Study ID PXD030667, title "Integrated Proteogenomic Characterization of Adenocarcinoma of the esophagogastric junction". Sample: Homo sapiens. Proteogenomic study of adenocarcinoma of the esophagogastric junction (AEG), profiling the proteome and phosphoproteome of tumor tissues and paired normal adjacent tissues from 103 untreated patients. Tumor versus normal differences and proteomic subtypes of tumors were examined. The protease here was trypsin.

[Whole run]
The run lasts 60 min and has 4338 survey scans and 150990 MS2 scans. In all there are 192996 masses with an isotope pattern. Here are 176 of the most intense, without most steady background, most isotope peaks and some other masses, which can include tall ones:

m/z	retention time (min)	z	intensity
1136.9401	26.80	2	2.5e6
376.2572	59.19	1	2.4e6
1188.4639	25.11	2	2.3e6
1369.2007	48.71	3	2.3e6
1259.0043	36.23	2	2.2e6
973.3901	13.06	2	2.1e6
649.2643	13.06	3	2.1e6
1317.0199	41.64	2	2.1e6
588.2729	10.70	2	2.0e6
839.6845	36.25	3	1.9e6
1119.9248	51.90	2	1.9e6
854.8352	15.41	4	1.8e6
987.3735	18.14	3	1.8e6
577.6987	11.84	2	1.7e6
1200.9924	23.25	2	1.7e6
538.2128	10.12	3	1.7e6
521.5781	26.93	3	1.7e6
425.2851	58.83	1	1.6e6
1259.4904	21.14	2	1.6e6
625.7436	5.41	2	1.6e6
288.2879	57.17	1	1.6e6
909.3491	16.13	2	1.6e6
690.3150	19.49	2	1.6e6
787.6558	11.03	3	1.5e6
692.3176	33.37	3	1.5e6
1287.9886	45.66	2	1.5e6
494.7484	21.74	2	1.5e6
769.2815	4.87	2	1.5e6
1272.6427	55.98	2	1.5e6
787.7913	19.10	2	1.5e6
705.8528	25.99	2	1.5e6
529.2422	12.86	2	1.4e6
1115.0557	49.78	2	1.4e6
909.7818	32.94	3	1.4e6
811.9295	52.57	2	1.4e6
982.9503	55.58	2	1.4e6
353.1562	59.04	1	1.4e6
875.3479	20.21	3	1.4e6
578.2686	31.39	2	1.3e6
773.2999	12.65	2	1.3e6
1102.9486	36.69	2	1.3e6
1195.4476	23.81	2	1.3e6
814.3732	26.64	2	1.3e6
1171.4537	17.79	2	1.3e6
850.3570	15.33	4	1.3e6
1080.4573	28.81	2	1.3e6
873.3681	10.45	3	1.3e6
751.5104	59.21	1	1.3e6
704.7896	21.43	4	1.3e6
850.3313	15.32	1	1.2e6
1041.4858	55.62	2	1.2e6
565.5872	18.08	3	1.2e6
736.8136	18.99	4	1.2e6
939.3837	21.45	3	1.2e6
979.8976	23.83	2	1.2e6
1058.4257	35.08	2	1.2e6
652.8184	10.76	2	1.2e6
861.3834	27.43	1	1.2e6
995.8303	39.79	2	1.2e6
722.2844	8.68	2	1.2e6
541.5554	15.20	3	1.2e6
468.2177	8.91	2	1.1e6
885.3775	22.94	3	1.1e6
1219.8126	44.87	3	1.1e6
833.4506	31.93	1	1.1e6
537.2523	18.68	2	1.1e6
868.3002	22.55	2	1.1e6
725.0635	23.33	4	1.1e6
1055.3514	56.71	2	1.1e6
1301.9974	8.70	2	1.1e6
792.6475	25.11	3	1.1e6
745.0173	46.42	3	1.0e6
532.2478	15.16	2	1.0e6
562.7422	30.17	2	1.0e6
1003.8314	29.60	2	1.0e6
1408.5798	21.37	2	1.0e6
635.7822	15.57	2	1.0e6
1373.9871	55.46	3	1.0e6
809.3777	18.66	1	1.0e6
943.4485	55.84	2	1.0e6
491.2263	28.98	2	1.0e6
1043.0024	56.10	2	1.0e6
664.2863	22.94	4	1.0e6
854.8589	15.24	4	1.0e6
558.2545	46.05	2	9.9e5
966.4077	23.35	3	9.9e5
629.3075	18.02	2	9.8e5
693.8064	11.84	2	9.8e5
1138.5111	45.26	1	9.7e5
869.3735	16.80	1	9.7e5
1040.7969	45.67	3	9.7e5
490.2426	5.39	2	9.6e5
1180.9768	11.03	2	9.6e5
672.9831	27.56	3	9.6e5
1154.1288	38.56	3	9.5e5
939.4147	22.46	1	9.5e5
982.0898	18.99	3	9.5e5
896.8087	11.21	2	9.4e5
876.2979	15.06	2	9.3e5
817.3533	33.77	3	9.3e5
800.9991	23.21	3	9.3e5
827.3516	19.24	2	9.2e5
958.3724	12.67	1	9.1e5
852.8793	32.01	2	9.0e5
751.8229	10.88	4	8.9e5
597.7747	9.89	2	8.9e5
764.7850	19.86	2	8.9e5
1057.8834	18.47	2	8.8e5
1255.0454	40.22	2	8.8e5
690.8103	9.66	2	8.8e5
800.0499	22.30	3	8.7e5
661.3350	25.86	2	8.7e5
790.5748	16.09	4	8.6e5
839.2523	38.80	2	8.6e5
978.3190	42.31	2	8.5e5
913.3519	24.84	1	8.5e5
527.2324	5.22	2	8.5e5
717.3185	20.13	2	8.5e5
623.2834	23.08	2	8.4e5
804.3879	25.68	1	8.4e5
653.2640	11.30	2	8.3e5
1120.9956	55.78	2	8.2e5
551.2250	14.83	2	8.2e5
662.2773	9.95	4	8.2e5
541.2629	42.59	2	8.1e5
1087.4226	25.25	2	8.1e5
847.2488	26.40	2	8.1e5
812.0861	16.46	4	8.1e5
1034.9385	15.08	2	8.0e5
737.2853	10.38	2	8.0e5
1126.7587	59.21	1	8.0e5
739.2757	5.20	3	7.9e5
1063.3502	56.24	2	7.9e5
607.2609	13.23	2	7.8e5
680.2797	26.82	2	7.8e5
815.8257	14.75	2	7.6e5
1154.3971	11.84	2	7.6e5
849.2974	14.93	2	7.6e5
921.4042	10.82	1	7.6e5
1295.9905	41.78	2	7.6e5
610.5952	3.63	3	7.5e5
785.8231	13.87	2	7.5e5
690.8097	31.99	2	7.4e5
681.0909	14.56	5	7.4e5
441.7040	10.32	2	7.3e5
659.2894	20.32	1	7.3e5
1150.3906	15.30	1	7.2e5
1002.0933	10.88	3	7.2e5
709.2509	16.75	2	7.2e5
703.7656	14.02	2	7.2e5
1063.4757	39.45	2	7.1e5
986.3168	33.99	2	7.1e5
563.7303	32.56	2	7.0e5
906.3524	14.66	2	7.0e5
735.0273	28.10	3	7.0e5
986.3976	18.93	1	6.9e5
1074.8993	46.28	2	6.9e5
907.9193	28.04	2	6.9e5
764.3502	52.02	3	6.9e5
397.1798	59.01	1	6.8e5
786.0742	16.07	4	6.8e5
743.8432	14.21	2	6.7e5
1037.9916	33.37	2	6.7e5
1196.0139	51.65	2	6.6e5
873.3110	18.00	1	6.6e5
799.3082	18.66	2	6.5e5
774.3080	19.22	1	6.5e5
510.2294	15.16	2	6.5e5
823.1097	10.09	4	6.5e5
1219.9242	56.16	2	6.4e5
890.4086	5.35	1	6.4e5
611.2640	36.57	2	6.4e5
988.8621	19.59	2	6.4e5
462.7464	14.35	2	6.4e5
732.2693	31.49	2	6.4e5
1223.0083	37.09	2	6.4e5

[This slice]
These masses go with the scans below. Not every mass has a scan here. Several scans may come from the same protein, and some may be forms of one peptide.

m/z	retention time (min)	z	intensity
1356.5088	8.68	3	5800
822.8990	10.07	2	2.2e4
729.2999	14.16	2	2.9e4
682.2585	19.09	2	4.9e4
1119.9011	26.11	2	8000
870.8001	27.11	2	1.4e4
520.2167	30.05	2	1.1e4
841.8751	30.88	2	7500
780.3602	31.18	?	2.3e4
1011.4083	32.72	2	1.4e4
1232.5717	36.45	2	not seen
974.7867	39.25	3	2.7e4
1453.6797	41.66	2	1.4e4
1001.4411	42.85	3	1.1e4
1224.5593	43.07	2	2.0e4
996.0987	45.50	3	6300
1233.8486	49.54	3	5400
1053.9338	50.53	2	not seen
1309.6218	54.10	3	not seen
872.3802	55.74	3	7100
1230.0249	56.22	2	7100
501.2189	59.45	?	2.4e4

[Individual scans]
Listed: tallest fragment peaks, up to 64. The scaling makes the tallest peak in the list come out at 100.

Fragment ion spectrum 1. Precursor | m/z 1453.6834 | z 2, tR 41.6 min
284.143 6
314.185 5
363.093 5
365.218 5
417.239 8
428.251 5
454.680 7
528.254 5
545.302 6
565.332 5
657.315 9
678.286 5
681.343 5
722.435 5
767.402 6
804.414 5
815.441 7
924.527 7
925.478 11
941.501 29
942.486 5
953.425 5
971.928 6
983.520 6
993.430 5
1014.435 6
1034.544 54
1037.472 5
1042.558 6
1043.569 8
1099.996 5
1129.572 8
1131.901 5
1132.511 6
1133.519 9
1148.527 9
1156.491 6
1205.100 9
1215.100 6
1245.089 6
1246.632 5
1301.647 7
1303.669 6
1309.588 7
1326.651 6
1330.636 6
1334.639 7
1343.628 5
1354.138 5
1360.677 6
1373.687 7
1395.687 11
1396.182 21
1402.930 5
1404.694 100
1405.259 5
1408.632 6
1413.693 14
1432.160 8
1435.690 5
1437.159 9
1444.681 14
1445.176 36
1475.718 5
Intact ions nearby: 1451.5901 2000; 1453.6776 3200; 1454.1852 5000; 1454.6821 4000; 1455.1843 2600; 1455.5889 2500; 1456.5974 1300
Peptide call: MAPTPIPTRS(ph)PSDSSTASTPVAEQIER, 0.70; MAPT(ph)PIPTRSPSDSSTASTPVAEQIER, 0.10; MAPTPIPT(ph)RSPSDSSTASTPVAEQIER, 0.05
From: Drebrin (DBN1, Q16643)
Explained peaks (top candidate):
* 417.239 = y_3
* 545.302 = y_4
* 657.315 = y_5-NH3
* 941.501 = y_8
* 1034.544 = b_10-H3PO4
* 1042.558 = y_9
* 1043.569 = y_9 iso1
* 1099.996 = y_20++
* 1129.572 = y_10
* 1132.511 = b_10
* 1148.527 = y_21++
* 1245.089 = y_23-NH3++
* 1301.647 = y_12
* 1303.669 = y_25-H3PO4++
* 1343.628 = y_25-H2O++
* 1404.694 = precursor-H3PO4++
* 1444.681 = precursor-H2O++
* 1445.176 = precursor-NH3++
* 1475.718 = y_14

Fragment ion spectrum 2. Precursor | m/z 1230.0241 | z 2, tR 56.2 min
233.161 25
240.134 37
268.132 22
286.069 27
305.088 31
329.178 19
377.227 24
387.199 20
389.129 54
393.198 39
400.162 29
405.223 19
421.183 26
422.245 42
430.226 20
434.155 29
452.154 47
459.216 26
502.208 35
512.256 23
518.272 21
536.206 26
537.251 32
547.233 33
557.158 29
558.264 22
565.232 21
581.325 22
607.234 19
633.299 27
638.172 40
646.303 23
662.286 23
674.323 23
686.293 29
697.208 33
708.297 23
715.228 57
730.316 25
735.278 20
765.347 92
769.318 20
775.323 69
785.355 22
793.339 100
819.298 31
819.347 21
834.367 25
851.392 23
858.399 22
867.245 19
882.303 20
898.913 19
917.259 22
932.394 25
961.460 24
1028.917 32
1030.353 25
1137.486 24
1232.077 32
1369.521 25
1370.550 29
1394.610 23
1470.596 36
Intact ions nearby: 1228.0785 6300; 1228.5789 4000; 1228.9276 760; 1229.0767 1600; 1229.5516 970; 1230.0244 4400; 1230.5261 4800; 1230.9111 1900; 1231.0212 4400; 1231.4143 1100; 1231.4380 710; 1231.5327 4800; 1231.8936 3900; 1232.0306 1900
Peptide call: GSLFC(cam)PMPVTPEILSDS(ph)EEDR, 0.75; GSLFC(cam)PMPVTPEILS(ph)DSEEDR, 0.10
From: Mitochondrial sodium/calcium exchanger protein (SLC8B1, Q6J4K2)
Explained peaks (top candidate):
* 240.134 = b_3-H2O
* 387.199 = b_4-H2O
* 389.129 = C(cam)PM internal
* 547.233 = b_5-H2O
* 662.286 = b_6
* 697.208 = y_5-H2O
* 715.228 = y_5
* 775.323 = b_7-H2O
* 793.339 = b_7
* 819.298 = y_7-H3PO4
* 898.913 = y_16-H3PO4++
* 932.394 = y_8-H3PO4
* 1030.353 = y_8
* 1470.596 = y_12

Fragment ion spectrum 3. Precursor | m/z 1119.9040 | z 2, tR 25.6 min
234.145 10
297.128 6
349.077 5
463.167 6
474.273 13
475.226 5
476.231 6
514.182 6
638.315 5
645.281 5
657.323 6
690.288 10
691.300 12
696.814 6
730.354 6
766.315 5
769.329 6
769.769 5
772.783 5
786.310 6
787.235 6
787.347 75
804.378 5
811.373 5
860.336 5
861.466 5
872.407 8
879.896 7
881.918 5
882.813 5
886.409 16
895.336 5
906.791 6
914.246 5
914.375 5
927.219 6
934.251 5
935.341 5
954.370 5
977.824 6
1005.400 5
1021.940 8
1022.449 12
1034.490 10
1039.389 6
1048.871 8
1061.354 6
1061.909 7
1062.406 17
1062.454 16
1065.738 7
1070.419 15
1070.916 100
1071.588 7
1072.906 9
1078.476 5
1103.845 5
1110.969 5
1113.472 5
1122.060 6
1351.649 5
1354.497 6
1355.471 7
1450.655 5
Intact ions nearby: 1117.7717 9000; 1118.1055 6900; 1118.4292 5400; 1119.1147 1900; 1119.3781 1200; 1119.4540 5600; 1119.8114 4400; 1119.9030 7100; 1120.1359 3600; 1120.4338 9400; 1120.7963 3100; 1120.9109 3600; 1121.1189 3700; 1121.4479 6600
Peptide call: unidentified

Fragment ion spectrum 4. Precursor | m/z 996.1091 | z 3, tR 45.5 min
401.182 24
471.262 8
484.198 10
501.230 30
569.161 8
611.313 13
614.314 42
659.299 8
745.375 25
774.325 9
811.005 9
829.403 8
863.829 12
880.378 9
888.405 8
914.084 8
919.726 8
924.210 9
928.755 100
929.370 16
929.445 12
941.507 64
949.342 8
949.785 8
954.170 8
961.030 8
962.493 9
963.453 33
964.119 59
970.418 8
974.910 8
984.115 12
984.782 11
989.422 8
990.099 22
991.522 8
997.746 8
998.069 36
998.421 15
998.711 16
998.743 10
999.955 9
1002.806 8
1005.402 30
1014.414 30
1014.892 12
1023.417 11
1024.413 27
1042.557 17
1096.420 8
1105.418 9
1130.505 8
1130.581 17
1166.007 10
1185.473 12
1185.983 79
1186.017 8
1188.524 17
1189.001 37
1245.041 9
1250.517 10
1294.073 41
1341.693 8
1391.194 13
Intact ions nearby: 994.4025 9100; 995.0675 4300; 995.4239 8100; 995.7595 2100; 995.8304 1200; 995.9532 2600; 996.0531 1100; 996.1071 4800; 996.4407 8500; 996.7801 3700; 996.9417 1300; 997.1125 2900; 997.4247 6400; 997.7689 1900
Peptide call: MAPTPIPTRS(ph)PSDSS(ph)TASTPVAEQIER, 0.15; MAPTPIPTRS(ph)PSDS(ph)STASTPVAEQIER, 0.15; MAPTPIPTRS(ph)PSDSST(ph)ASTPVAEQIER, 0.15; MAPTPIPTRS(ph)PS(ph)DSSTASTPVAEQIER, 0.10
From: Drebrin (DBN1, Q16643), if the peptide is right
Explained peaks (top candidate):
* 401.182 = b_4
* 471.262 = y_8++
* 611.313 = b_6
* 745.375 = y_6
* 880.378 = b_17-H3PO4++
* 928.755 = y_25+++
* 929.370 = b_17++
* 941.507 = y_8
* 963.453 = precursor-H3PO4+++
* 990.099 = precursor-H2O+++
* 1014.414 = b_19-H2O++
* 1014.892 = b_19-NH3++
* 1023.417 = b_19++
* 1042.557 = y_9
* 1188.524 = y_21++
* 1245.041 = y_22++

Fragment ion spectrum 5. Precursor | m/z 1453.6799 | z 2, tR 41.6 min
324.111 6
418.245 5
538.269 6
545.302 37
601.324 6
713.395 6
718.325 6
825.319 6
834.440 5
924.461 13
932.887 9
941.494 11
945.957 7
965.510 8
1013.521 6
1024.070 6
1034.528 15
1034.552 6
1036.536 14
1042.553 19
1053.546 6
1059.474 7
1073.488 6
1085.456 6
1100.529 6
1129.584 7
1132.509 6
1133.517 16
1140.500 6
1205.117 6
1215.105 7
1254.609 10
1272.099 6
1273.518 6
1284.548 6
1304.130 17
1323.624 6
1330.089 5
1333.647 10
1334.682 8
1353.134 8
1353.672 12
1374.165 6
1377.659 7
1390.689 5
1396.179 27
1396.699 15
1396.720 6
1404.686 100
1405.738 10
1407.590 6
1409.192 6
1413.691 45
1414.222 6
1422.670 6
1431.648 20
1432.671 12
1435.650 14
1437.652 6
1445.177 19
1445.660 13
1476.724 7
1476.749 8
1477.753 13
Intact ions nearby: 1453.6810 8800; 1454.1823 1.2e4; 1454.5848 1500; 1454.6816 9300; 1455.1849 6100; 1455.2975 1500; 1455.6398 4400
Peptide call: MAPTPIPTRS(ph)PSDSSTASTPVAEQIER, 0.70; MAPT(ph)PIPTRSPSDSSTASTPVAEQIER, 0.10
From: Drebrin (DBN1, Q16643), if the peptide is right
Explained peaks (top candidate):
* 545.302 = y_4
* 924.461 = y_8-NH3
* 941.494 = y_8
* 965.510 = b_9
* 1034.552 = b_10-H3PO4
* 1042.553 = y_9
* 1129.584 = y_10
* 1132.509 = b_10
* 1304.130 = y_24++
* 1333.647 = b_13-H3PO4
* 1404.686 = precursor-H3PO4++
* 1431.648 = b_13
* 1445.177 = precursor-NH3++

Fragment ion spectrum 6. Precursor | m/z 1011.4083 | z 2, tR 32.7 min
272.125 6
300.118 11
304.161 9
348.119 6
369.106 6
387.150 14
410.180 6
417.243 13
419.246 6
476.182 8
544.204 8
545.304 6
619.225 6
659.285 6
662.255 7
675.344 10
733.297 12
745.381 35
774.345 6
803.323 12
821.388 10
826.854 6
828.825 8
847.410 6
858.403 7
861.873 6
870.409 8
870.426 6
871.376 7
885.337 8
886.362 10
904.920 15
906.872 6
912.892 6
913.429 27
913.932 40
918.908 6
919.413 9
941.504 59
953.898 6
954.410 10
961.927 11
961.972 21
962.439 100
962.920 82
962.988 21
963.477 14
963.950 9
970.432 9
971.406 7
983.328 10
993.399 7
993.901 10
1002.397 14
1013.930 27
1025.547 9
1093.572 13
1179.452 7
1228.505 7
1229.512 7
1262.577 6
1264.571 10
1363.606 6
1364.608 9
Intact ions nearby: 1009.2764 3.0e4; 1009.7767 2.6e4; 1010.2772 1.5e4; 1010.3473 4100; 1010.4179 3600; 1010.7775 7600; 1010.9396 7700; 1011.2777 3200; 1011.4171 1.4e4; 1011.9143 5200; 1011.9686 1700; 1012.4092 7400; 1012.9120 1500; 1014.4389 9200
Peptide call: SPSDSSTAS(ph)T(ph)PVAEQIER, 0.95
From: Drebrin (DBN1, Q16643)
Explained peaks:
* 272.125 = b_3
* 300.118 = PSD internal
* 304.161 = y_2
* 387.150 = b_4
* 417.243 = y_3
* 545.304 = y_4
* 662.255 = b_7
* 733.297 = b_8
* 745.381 = y_6
* 826.854 = y_15-H3PO4++
* 918.908 = y_17-H3PO4++
* 919.413 = y_17-H3PO4++ iso1
* 941.504 = y_8
* 983.328 = b_10-H3PO4
* 1002.397 = precursor-H2O++
* 1179.452 = b_12-H3PO4
* 1262.577 = y_11-H3PO4
* 1363.606 = y_12-H3PO4
* 1364.608 = y_12-H3PO4 iso1

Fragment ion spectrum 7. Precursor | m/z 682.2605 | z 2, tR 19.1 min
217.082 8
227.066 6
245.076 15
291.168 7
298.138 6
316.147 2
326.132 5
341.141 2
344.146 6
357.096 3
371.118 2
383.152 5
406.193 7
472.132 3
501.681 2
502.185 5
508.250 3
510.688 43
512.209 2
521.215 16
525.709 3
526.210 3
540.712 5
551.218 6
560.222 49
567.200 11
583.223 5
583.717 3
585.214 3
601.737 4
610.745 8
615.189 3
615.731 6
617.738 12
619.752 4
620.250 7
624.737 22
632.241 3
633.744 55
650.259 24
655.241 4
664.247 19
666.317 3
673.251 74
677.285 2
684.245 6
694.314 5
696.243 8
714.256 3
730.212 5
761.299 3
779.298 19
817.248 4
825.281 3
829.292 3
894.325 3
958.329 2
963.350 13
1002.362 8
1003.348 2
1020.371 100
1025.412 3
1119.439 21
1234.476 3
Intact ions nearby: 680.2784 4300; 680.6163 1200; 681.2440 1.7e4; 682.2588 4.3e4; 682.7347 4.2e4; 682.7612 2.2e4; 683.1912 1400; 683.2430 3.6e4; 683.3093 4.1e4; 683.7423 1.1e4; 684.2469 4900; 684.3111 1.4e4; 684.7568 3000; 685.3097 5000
Peptide call: not identified

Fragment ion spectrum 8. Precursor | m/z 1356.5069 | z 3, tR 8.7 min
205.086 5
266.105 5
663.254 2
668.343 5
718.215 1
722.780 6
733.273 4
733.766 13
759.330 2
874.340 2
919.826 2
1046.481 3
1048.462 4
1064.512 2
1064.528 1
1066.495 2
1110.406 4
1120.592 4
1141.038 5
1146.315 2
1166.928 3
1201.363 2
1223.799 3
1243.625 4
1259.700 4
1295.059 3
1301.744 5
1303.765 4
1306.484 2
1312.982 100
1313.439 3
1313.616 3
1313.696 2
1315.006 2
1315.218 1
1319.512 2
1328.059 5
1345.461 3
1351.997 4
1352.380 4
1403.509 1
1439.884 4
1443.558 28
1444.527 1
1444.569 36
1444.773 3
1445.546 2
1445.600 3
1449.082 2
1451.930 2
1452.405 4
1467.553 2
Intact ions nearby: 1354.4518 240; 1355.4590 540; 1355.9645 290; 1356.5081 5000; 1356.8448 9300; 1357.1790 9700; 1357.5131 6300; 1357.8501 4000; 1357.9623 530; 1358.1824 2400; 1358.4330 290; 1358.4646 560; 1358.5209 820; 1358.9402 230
Peptide call: unknown

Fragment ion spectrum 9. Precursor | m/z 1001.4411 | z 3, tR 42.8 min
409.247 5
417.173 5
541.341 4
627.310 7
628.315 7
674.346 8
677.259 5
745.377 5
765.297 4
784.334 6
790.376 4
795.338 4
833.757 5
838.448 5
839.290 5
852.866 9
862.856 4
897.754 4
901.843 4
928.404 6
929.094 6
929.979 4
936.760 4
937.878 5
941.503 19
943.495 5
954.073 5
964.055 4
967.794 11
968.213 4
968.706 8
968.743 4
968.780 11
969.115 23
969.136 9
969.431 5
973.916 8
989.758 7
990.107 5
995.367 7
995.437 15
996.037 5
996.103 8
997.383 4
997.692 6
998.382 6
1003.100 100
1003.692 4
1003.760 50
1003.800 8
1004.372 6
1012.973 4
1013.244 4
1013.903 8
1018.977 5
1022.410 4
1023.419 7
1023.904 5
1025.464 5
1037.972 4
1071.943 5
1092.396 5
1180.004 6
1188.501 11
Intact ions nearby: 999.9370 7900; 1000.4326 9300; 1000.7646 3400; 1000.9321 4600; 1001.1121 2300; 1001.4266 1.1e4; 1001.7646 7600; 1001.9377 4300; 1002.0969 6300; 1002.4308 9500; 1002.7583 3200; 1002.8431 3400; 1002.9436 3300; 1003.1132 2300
Peptide call: no confident match

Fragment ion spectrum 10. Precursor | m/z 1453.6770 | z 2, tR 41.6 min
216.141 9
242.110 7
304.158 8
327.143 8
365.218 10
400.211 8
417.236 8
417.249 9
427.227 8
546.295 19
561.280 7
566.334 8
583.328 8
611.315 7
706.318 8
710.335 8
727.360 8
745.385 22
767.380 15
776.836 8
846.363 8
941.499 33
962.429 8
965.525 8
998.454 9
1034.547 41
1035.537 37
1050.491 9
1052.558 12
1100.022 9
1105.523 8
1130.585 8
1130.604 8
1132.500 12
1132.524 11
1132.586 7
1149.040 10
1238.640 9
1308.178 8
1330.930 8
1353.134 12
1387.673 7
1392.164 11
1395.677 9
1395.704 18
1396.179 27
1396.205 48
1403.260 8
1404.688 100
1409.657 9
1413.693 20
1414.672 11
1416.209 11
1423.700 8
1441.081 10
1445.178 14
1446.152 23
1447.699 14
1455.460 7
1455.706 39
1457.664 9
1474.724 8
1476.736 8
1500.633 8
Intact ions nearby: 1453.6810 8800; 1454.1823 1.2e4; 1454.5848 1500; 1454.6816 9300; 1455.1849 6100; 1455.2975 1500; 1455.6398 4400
Peptide call: MAPTPIPTRSPSDS(ph)STASTPVAEQIER, 0.25; MAPTPIPTRSPSDSS(ph)TASTPVAEQIER, 0.15; MAPTPIPTRS(ph)PSDSSTASTPVAEQIER, 0.15; MAPTPIPTRSPSDSSTAST(ph)PVAEQIER, 0.10
From: Drebrin (DBN1, Q16643), if the peptide is right
Explained peaks (top candidate):
* 304.158 = y_2
* 400.211 = y_3-NH3
* 417.249 = y_3
* 583.328 = a_6
* 611.315 = b_6
* 727.360 = y_6-H2O
* 745.385 = y_6
* 941.499 = y_8
* 962.429 = y_18-H2O++
* 965.525 = b_9
* 1034.547 = b_10-H2O
* 1035.537 = b_10-NH3
* 1052.558 = b_10
* 1100.022 = y_20++
* 1132.586 = b_11-NH3
* 1404.688 = precursor-H3PO4++
* 1445.178 = precursor-NH3++
* 1500.633 = b_14-H2O

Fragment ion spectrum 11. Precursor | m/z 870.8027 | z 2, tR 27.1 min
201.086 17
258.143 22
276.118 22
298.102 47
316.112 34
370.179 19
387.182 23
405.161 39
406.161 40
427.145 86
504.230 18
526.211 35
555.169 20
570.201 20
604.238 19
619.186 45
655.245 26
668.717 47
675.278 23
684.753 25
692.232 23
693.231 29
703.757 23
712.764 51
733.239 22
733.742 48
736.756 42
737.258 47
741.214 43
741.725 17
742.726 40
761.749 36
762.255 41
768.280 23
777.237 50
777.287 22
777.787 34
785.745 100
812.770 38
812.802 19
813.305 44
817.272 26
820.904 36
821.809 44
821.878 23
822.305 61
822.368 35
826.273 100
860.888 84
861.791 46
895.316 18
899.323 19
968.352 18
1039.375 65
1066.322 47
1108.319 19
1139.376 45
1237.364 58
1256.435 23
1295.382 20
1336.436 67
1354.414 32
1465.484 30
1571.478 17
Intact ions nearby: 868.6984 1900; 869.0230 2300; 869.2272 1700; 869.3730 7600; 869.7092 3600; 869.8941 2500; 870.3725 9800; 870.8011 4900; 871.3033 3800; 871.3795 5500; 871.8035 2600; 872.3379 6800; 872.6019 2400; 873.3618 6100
Peptide call: KEEEVT(ph)S(ph)EEDEEK, 0.85
From: DNA-directed RNA polymerase III subunit RPC7-like (POLR3GL, Q9BT43)
Explained peaks:
* 258.143 = b_2
* 387.182 = b_3
* 668.717 = b_10++
* 733.239 = b_11++
* 733.742 = y_11-NH3++
* 821.809 = precursor-H3PO4++
* 822.305 = precursor-H3PO4++ iso1
* 861.791 = precursor-H2O++
* 1108.319 = y_8-H2O
* 1256.435 = y_10-H3PO4
* 1336.436 = b_10
* 1354.414 = y_10
* 1465.484 = b_11

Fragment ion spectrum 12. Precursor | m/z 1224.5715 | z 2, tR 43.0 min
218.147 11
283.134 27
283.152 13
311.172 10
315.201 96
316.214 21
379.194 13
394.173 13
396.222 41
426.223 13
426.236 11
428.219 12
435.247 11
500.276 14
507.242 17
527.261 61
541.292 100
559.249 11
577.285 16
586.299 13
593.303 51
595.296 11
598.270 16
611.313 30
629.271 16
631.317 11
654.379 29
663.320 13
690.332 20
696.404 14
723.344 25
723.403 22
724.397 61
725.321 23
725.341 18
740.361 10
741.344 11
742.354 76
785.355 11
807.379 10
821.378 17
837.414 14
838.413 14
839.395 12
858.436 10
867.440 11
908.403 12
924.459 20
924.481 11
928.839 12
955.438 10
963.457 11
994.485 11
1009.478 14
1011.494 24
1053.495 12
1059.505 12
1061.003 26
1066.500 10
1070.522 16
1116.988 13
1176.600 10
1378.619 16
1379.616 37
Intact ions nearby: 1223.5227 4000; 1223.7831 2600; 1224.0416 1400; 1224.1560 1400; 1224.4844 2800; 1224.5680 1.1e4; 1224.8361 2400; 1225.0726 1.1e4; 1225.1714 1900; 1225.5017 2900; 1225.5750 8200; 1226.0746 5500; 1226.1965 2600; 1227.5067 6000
Peptide call: LSQPGQLMSQPSTASNS(ph)LPEPAK, 0.95
From: Inhibitor of nuclear factor kappa-B kinase subunit beta (IKBKB, O14920)
Explained peaks:
* 218.147 = y_2
* 311.172 = b_3-H2O
* 315.201 = y_3
* 396.222 = PGQL internal
* 426.236 = b_4
* 527.261 = PGQLM internal
* 541.292 = y_5
* 593.303 = b_6-H2O
* 611.313 = b_6
* 654.379 = y_6
* 696.404 = a_7
* 723.403 = y_7-H3PO4
* 724.397 = b_7
* 821.378 = y_7
* 837.414 = b_8-H2O
* 838.413 = b_8-NH3
* 924.459 = b_9-H2O
* 924.481 = y_9-H3PO4
* 1011.494 = y_20-H3PO4++
* 1053.495 = b_10-NH3
* 1070.522 = b_10
* 1378.619 = y_13

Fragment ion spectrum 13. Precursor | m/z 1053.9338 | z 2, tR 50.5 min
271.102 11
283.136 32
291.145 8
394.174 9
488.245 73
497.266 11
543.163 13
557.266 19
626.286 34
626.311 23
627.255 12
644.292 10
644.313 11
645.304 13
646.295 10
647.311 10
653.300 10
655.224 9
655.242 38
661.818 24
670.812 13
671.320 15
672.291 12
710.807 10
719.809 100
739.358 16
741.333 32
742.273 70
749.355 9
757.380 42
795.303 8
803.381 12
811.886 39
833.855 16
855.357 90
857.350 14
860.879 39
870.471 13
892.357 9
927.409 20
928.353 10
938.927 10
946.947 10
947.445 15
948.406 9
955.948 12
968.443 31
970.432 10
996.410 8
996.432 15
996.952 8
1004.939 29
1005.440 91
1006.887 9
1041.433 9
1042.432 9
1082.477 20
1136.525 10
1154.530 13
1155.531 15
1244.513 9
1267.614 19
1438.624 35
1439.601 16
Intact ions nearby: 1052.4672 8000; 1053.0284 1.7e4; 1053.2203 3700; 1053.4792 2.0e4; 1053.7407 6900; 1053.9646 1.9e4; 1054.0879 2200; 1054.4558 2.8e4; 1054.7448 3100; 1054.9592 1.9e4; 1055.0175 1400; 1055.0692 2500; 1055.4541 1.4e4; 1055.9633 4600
Peptide call: LLS(ph)SNEDDANILSS(ph)PTDR, 0.75; LLSS(ph)NEDDANILSS(ph)PTDR, 0.20
From: Mediator of RNA polymerase II transcription subunit 24 (MED24, O75448)
Explained peaks (top candidate):
* 394.174 = b_3
* 488.245 = y_4
* 497.266 = b_5-H3PO4
* 557.266 = y_5-H3PO4
* 626.311 = b_6-H3PO4
* 644.292 = y_6-H3PO4
* 655.242 = y_5
* 741.333 = b_7-H3PO4
* 742.273 = y_6
* 757.380 = y_7-H3PO4
* 855.357 = y_7
* 857.350 = y_15++
* 870.471 = y_8-H3PO4
* 927.409 = b_9-H3PO4
* 948.406 = y_17-H3PO4++
* 968.443 = y_8
* 1004.939 = precursor-H3PO4++
* 1082.477 = y_9
* 1154.530 = b_11-H3PO4
* 1155.531 = b_11-H3PO4 iso1
* 1267.614 = b_12-H3PO4

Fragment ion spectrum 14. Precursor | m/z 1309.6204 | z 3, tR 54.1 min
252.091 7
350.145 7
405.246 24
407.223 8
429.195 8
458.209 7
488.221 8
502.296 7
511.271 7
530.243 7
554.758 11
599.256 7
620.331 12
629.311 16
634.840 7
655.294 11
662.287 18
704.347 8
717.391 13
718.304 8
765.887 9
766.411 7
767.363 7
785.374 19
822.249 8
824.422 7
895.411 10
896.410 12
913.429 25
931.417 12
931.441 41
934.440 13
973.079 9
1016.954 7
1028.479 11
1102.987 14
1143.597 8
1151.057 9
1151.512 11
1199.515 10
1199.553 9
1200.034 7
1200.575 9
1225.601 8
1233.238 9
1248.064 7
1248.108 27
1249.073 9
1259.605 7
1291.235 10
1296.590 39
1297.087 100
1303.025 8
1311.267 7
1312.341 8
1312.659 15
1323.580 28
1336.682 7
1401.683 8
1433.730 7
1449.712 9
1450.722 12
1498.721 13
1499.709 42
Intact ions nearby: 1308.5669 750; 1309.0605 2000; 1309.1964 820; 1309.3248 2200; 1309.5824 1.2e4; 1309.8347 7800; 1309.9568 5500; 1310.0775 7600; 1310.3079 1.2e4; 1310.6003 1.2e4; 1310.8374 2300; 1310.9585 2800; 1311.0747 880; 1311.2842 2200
Peptide call: ALDEVTSSQPPPLPPPPPPAQETQEPSPILDS(ph)EETR, 0.60; ALDEVTSSQPPPLPPPPPPAQETQEPSPILDSEET(ph)R, 0.20; ALDEVTSSQPPPLPPPPPPAQETQEPS(ph)PILDSEETR, 0.10
From: Drebrin (DBN1, Q16643)
Explained peaks (top candidate):
* 405.246 = PPPL internal
* 429.195 = b_4
* 502.296 = PPPLP internal
* 629.311 = b_6
* 662.287 = y_11++
* 718.304 = y_6-H3PO4
* 785.374 = b_8-H2O
* 913.429 = b_9-H2O
* 931.441 = b_9
* 1028.479 = b_10
* 1199.553 = y_21++
* 1225.601 = y_11-H3PO4
* 1248.064 = y_22++
* 1296.590 = y_23++
* 1297.087 = y_23++ iso1
* 1323.580 = y_11
* 1401.683 = y_25++
* 1449.712 = y_27-H3PO4++
* 1498.721 = y_27++

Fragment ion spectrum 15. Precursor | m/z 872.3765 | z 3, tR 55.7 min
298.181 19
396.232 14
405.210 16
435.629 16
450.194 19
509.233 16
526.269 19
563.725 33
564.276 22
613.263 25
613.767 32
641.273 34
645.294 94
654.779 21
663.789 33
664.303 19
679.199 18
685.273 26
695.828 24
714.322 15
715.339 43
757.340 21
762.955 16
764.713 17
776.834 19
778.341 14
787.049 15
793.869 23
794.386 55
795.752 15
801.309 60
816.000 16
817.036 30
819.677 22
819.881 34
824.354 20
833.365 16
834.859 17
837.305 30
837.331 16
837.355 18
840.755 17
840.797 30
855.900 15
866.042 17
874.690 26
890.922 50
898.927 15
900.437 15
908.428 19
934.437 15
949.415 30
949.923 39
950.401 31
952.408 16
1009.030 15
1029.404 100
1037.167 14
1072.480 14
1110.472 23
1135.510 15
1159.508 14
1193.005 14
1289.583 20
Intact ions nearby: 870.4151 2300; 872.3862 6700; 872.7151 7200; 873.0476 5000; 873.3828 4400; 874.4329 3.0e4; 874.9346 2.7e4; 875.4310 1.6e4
Peptide call: RGS(ph)LFC(cam)PMPVTPEILSDSEEDR, 0.90
From: Mitochondrial sodium/calcium exchanger protein (SLC8B1, Q6J4K2)
Explained peaks:
* 396.232 = b_4-H3PO4
* 526.269 = PMPVT internal
* 563.725 = b_9++
* 564.276 = b_10-H3PO4++
* 613.263 = b_10++
* 613.767 = b_10++ iso1
* 641.273 = b_5
* 645.294 = y_11++
* 654.779 = b_11-H2O++
* 663.789 = b_11++
* 695.828 = y_12++
* 776.834 = b_13++
* 793.869 = y_14++
* 801.309 = b_6
* 833.365 = b_14++
* 837.331 = y_7
* 898.927 = y_16-H2O++
* 950.401 = y_8
* 1029.404 = b_8
* 1193.005 = y_20-NH3++
* 1289.583 = y_11

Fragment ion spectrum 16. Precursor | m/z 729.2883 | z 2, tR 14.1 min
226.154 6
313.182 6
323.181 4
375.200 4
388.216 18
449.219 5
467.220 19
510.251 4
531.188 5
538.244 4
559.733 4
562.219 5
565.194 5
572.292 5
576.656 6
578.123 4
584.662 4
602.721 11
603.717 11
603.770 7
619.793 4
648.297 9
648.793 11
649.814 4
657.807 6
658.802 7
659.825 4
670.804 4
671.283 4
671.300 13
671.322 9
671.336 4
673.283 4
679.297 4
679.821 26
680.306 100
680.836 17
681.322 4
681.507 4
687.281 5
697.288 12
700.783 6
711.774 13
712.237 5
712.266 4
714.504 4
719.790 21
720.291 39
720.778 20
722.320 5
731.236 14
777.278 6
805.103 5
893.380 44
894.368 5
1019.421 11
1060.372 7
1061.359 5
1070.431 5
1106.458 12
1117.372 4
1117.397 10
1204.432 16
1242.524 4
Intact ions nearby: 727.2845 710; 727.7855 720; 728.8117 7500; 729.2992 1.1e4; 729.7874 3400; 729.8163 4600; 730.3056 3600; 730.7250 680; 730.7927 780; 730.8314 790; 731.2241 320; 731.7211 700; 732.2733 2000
Peptide call: GPVSGS(ph)PDSM(ox)NASR, 0.90
From: Inhibitor of nuclear factor kappa-B kinase subunit beta (IKBKB, O14920)
Explained peaks:
* 226.154 = a_3
* 467.220 = b_6-H3PO4
* 565.194 = b_6
* 602.721 = y_11++
* 679.297 = b_8-H3PO4
* 680.306 = precursor-H3PO4++
* 697.288 = precursor-CH4SO++
* 700.783 = y_13++
* 720.291 = precursor-H2O++
* 720.778 = precursor-NH3++
* 777.278 = b_8
* 893.380 = y_8
* 1019.421 = y_10-H3PO4
* 1060.372 = y_9
* 1106.458 = y_11-H3PO4
* 1117.397 = y_10
* 1204.432 = y_11

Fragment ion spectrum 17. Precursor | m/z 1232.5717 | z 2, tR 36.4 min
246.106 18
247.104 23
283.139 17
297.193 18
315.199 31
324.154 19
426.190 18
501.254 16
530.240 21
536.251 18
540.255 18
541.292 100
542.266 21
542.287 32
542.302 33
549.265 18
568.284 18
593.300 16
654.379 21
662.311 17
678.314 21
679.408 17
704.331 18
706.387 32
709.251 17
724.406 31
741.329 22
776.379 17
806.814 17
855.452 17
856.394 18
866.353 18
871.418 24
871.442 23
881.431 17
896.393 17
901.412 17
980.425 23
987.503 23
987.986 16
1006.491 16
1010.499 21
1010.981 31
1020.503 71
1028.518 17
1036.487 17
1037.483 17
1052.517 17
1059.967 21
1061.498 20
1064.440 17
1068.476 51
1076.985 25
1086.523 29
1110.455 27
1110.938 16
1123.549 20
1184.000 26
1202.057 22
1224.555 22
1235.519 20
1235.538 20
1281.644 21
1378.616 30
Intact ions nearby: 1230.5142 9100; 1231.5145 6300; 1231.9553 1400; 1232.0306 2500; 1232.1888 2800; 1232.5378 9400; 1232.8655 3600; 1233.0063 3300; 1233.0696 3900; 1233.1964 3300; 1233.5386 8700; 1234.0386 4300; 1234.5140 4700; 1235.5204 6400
Peptide call: LSQPGQLM(ox)SQPSTAS(ph)NSLPEPAK, 0.45; LSQPGQLM(ox)SQPS(ph)TASNSLPEPAK, 0.20; LSQPGQLM(ox)SQPST(ph)ASNSLPEPAK, 0.20
From: Inhibitor of nuclear factor kappa-B kinase subunit beta (IKBKB, O14920)
Explained peaks (top candidate):
* 283.139 = QPG internal
* 297.193 = y_3-H2O
* 315.199 = y_3
* 324.154 = PEP internal
* 541.292 = y_5
* 593.300 = b_6-H2O
* 654.379 = y_6
* 706.387 = b_7-H2O
* 724.406 = b_7
* 855.452 = y_8
* 871.442 = b_8
* 1036.487 = y_20-CH4SO++
* 1059.967 = y_20-NH3++
* 1068.476 = y_20++
* 1086.523 = b_10
* 1378.616 = y_13

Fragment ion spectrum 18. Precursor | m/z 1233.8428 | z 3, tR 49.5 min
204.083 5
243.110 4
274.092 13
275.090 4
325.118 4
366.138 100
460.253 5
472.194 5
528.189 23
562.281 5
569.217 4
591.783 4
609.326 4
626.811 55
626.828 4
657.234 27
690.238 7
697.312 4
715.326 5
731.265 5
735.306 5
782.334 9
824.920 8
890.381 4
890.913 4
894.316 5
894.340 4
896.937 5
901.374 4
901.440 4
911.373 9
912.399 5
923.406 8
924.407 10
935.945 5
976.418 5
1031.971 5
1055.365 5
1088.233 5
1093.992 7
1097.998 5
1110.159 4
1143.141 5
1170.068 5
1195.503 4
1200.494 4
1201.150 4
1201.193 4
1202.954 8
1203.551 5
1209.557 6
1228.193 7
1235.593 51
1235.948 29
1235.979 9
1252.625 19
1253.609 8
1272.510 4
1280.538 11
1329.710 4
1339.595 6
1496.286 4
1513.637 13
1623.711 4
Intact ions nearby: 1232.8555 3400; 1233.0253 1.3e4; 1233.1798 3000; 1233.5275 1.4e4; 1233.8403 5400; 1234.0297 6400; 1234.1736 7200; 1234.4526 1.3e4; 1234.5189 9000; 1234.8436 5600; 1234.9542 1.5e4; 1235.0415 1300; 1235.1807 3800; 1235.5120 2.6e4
Peptide call: none found

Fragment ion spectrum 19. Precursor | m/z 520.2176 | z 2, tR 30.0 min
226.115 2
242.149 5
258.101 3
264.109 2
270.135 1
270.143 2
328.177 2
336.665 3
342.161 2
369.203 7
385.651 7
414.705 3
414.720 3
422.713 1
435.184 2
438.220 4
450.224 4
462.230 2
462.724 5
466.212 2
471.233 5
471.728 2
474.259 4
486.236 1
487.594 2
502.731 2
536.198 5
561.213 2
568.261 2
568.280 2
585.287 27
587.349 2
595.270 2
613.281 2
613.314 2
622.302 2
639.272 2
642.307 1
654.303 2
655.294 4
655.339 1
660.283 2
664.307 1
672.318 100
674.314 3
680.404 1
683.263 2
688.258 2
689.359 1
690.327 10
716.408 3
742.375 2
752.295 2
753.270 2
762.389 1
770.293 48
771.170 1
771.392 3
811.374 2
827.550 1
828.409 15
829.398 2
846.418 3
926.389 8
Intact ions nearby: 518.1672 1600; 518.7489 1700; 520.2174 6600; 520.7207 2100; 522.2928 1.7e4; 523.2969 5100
Peptide call: (ac)-AGVSFS(ph)GHR, 0.99
From: Drebrin (DBN1, Q16643)
Explained peaks:
* 242.149 = a_3
* 270.143 = b_3
* 336.665 = y_6-H3PO4++
* 369.203 = y_3
* 385.651 = y_6++
* 414.705 = y_8-H3PO4++
* 435.184 = y_7++
* 438.220 = y_4-H3PO4
* 471.233 = precursor-H3PO4++
* 486.236 = b_5-H2O
* 536.198 = y_4
* 585.287 = y_5-H3PO4
* 672.318 = y_6-H3PO4
* 683.263 = y_5
* 753.270 = y_6-NH3
* 770.293 = y_6
* 771.392 = y_7-H3PO4
* 828.409 = y_8-H3PO4
* 926.389 = y_8

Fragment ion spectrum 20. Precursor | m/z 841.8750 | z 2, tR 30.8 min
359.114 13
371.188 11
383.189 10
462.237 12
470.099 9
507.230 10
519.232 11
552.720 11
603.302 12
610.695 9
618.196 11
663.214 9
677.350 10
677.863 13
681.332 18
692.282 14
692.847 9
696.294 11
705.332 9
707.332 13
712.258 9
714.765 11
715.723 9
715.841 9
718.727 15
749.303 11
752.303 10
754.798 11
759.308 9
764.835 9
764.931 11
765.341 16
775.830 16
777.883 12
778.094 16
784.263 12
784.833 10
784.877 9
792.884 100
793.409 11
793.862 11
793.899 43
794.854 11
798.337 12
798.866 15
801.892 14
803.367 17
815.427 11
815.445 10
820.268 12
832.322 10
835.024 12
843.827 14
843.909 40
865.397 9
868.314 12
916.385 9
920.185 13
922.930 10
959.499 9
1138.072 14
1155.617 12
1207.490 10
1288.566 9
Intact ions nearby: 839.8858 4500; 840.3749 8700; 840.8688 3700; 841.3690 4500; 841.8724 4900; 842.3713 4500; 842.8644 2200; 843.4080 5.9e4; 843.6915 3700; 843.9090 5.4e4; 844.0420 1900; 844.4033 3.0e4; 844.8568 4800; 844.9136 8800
Peptide call: unidentified

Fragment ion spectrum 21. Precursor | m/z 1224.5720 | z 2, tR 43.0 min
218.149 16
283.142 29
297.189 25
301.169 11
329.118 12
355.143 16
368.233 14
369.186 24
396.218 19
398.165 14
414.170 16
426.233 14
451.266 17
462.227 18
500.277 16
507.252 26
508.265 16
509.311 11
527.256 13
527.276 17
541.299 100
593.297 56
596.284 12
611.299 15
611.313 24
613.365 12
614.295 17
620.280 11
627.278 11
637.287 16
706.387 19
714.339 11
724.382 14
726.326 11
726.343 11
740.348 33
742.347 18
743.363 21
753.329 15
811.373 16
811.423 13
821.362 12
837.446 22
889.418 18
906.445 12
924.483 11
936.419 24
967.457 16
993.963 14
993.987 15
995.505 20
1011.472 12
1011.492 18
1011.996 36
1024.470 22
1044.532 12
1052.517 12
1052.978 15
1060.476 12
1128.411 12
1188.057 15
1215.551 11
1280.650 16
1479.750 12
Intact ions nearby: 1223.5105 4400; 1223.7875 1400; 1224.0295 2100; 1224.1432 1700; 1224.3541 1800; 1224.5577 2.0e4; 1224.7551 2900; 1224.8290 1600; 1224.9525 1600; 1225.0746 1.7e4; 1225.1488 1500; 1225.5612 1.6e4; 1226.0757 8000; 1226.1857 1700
The same precursor as scan 12 and at about the same time. Recurring here: scan 12's b_4, b_6, y_2 and y_5.
Peptide call: LSQPGQLMSQPSTASNS(ph)LPEPAK, 0.75; LSQPGQLMSQPSTAS(ph)NSLPEPAK, 0.10
From: Inhibitor of nuclear factor kappa-B kinase subunit beta (IKBKB, O14920)
Explained peaks (top candidate):
* 218.149 = y_2
* 297.189 = y_3-H2O
* 426.233 = b_4
* 541.299 = y_5
* 593.297 = b_6-H2O
* 611.313 = b_6
* 614.295 = PGQLMS internal
* 706.387 = b_7-H2O
* 837.446 = y_8-H3PO4
* 924.483 = y_9-H3PO4
* 995.505 = y_10-H3PO4
* 1011.492 = y_20-H3PO4++
* 1011.996 = y_20-H3PO4++ iso1
* 1052.517 = b_10-H2O
* 1280.650 = y_13-H3PO4

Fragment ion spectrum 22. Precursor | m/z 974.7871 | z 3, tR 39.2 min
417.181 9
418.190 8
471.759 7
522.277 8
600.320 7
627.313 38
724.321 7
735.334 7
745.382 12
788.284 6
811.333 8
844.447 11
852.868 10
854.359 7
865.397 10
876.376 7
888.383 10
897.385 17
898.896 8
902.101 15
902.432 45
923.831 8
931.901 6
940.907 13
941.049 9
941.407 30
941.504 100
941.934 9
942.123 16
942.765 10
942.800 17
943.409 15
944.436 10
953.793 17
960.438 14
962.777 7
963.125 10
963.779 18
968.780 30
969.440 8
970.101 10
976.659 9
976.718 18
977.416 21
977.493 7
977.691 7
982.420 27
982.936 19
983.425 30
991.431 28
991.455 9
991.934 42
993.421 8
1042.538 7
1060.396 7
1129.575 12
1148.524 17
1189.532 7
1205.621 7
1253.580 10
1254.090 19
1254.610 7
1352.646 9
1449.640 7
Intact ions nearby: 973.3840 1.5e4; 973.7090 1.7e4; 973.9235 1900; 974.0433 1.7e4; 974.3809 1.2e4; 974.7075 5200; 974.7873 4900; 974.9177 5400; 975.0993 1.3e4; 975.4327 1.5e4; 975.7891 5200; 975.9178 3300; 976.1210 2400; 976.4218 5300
Peptide call: M(ox)APTPIPTRSPS(ph)DSSTASTPVAEQIER, 0.30; M(ox)APTPIPTRS(ph)PSDSSTASTPVAEQIER, 0.20; M(ox)APTPIPTRSPSDS(ph)STASTPVAEQIER, 0.15; M(ox)APTPIPTRSPSDSS(ph)TASTPVAEQIER, 0.10
From: Drebrin (DBN1, Q16643), if the peptide is right
Explained peaks (top candidate):
* 417.181 = b_4
* 627.313 = b_6
* 724.321 = b_13++
* 745.382 = y_6
* 844.447 = y_7
* 852.868 = b_16-H2O++
* 888.383 = b_17-H2O++
* 897.385 = b_17++
* 902.101 = y_25+++
* 902.432 = y_25+++ iso1
* 931.901 = b_18-H2O++
* 940.907 = b_18++
* 941.504 = y_8
* 942.123 = precursor-H3PO4+++
* 968.780 = precursor-H2O+++
* 982.420 = b_19-H2O++
* 991.431 = b_19++
* 991.934 = b_19++ iso1
* 1042.538 = y_9
* 1129.575 = y_10
* 1148.524 = y_21++
* 1189.532 = b_23++
* 1253.580 = b_24++
* 1254.090 = b_24++ iso1
* 1352.646 = y_25++

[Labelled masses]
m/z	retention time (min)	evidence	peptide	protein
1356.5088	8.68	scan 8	not assigned	-
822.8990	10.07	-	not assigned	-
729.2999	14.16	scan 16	GPVSGS(ph)PDSM(ox)NASR	IKBKB
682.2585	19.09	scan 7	not assigned	-
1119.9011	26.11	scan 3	not assigned	-
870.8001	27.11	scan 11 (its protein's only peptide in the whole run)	KEEEVT(ph)S(ph)EEDEEK	POLR3GL (rests on one peptide)
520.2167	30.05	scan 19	(ac)-AGVSFS(ph)GHR	DBN1
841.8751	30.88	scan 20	not assigned	-
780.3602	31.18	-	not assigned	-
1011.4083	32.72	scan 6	SPSDSSTAS(ph)T(ph)PVAEQIER	DBN1
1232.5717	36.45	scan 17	LSQPGQLM(ox)SQPSTAS(ph)NSLPEPAK (site uncertain)	IKBKB
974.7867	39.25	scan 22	M(ox)APTPIPTRSPS(ph)DSSTASTPVAEQIER (only a guess)	DBN1, if the peptide is right
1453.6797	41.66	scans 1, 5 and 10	MAPTPIPTRS(ph)PSDSSTASTPVAEQIER (site uncertain)	DBN1
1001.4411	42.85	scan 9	not assigned	-
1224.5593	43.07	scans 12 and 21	LSQPGQLMSQPSTASNS(ph)LPEPAK	IKBKB
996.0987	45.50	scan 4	MAPTPIPTRS(ph)PSDSS(ph)TASTPVAEQIER (only a guess)	DBN1, if the peptide is right
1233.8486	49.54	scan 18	not assigned	-
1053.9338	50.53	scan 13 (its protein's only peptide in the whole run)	LLS(ph)SNEDDANILSS(ph)PTDR (site uncertain)	MED24 (rests on one peptide)
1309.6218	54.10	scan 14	ALDEVTSSQPPPLPPPPPPAQETQEPSPILDS(ph)EETR (site uncertain)	DBN1
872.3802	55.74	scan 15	RGS(ph)LFC(cam)PMPVTPEILSDSEEDR	SLC8B1
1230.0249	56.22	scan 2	GSLFC(cam)PMPVTPEILSDS(ph)EEDR (site uncertain)	SLC8B1
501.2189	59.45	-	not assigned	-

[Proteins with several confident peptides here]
- Scans 1, 6, 14 and 19: 4 peptides of Drebrin (DBN1, Q16643). These scans cover residues 2-10 and 328-390 of its 649 residues. Scans 4, 5, 10 and 22 may belong here too.
- Scans 2 and 15: 2 peptides of Mitochondrial sodium/calcium exchanger protein (SLC8B1, Q6J4K2). These scans cover residues 256-277 of its 584 residues.
- Scans 12, 16, 17 and 21: 2 peptides of Inhibitor of nuclear factor kappa-B kinase subunit beta (IKBKB, O14920). These scans cover residues 667-703 of its 756 residues.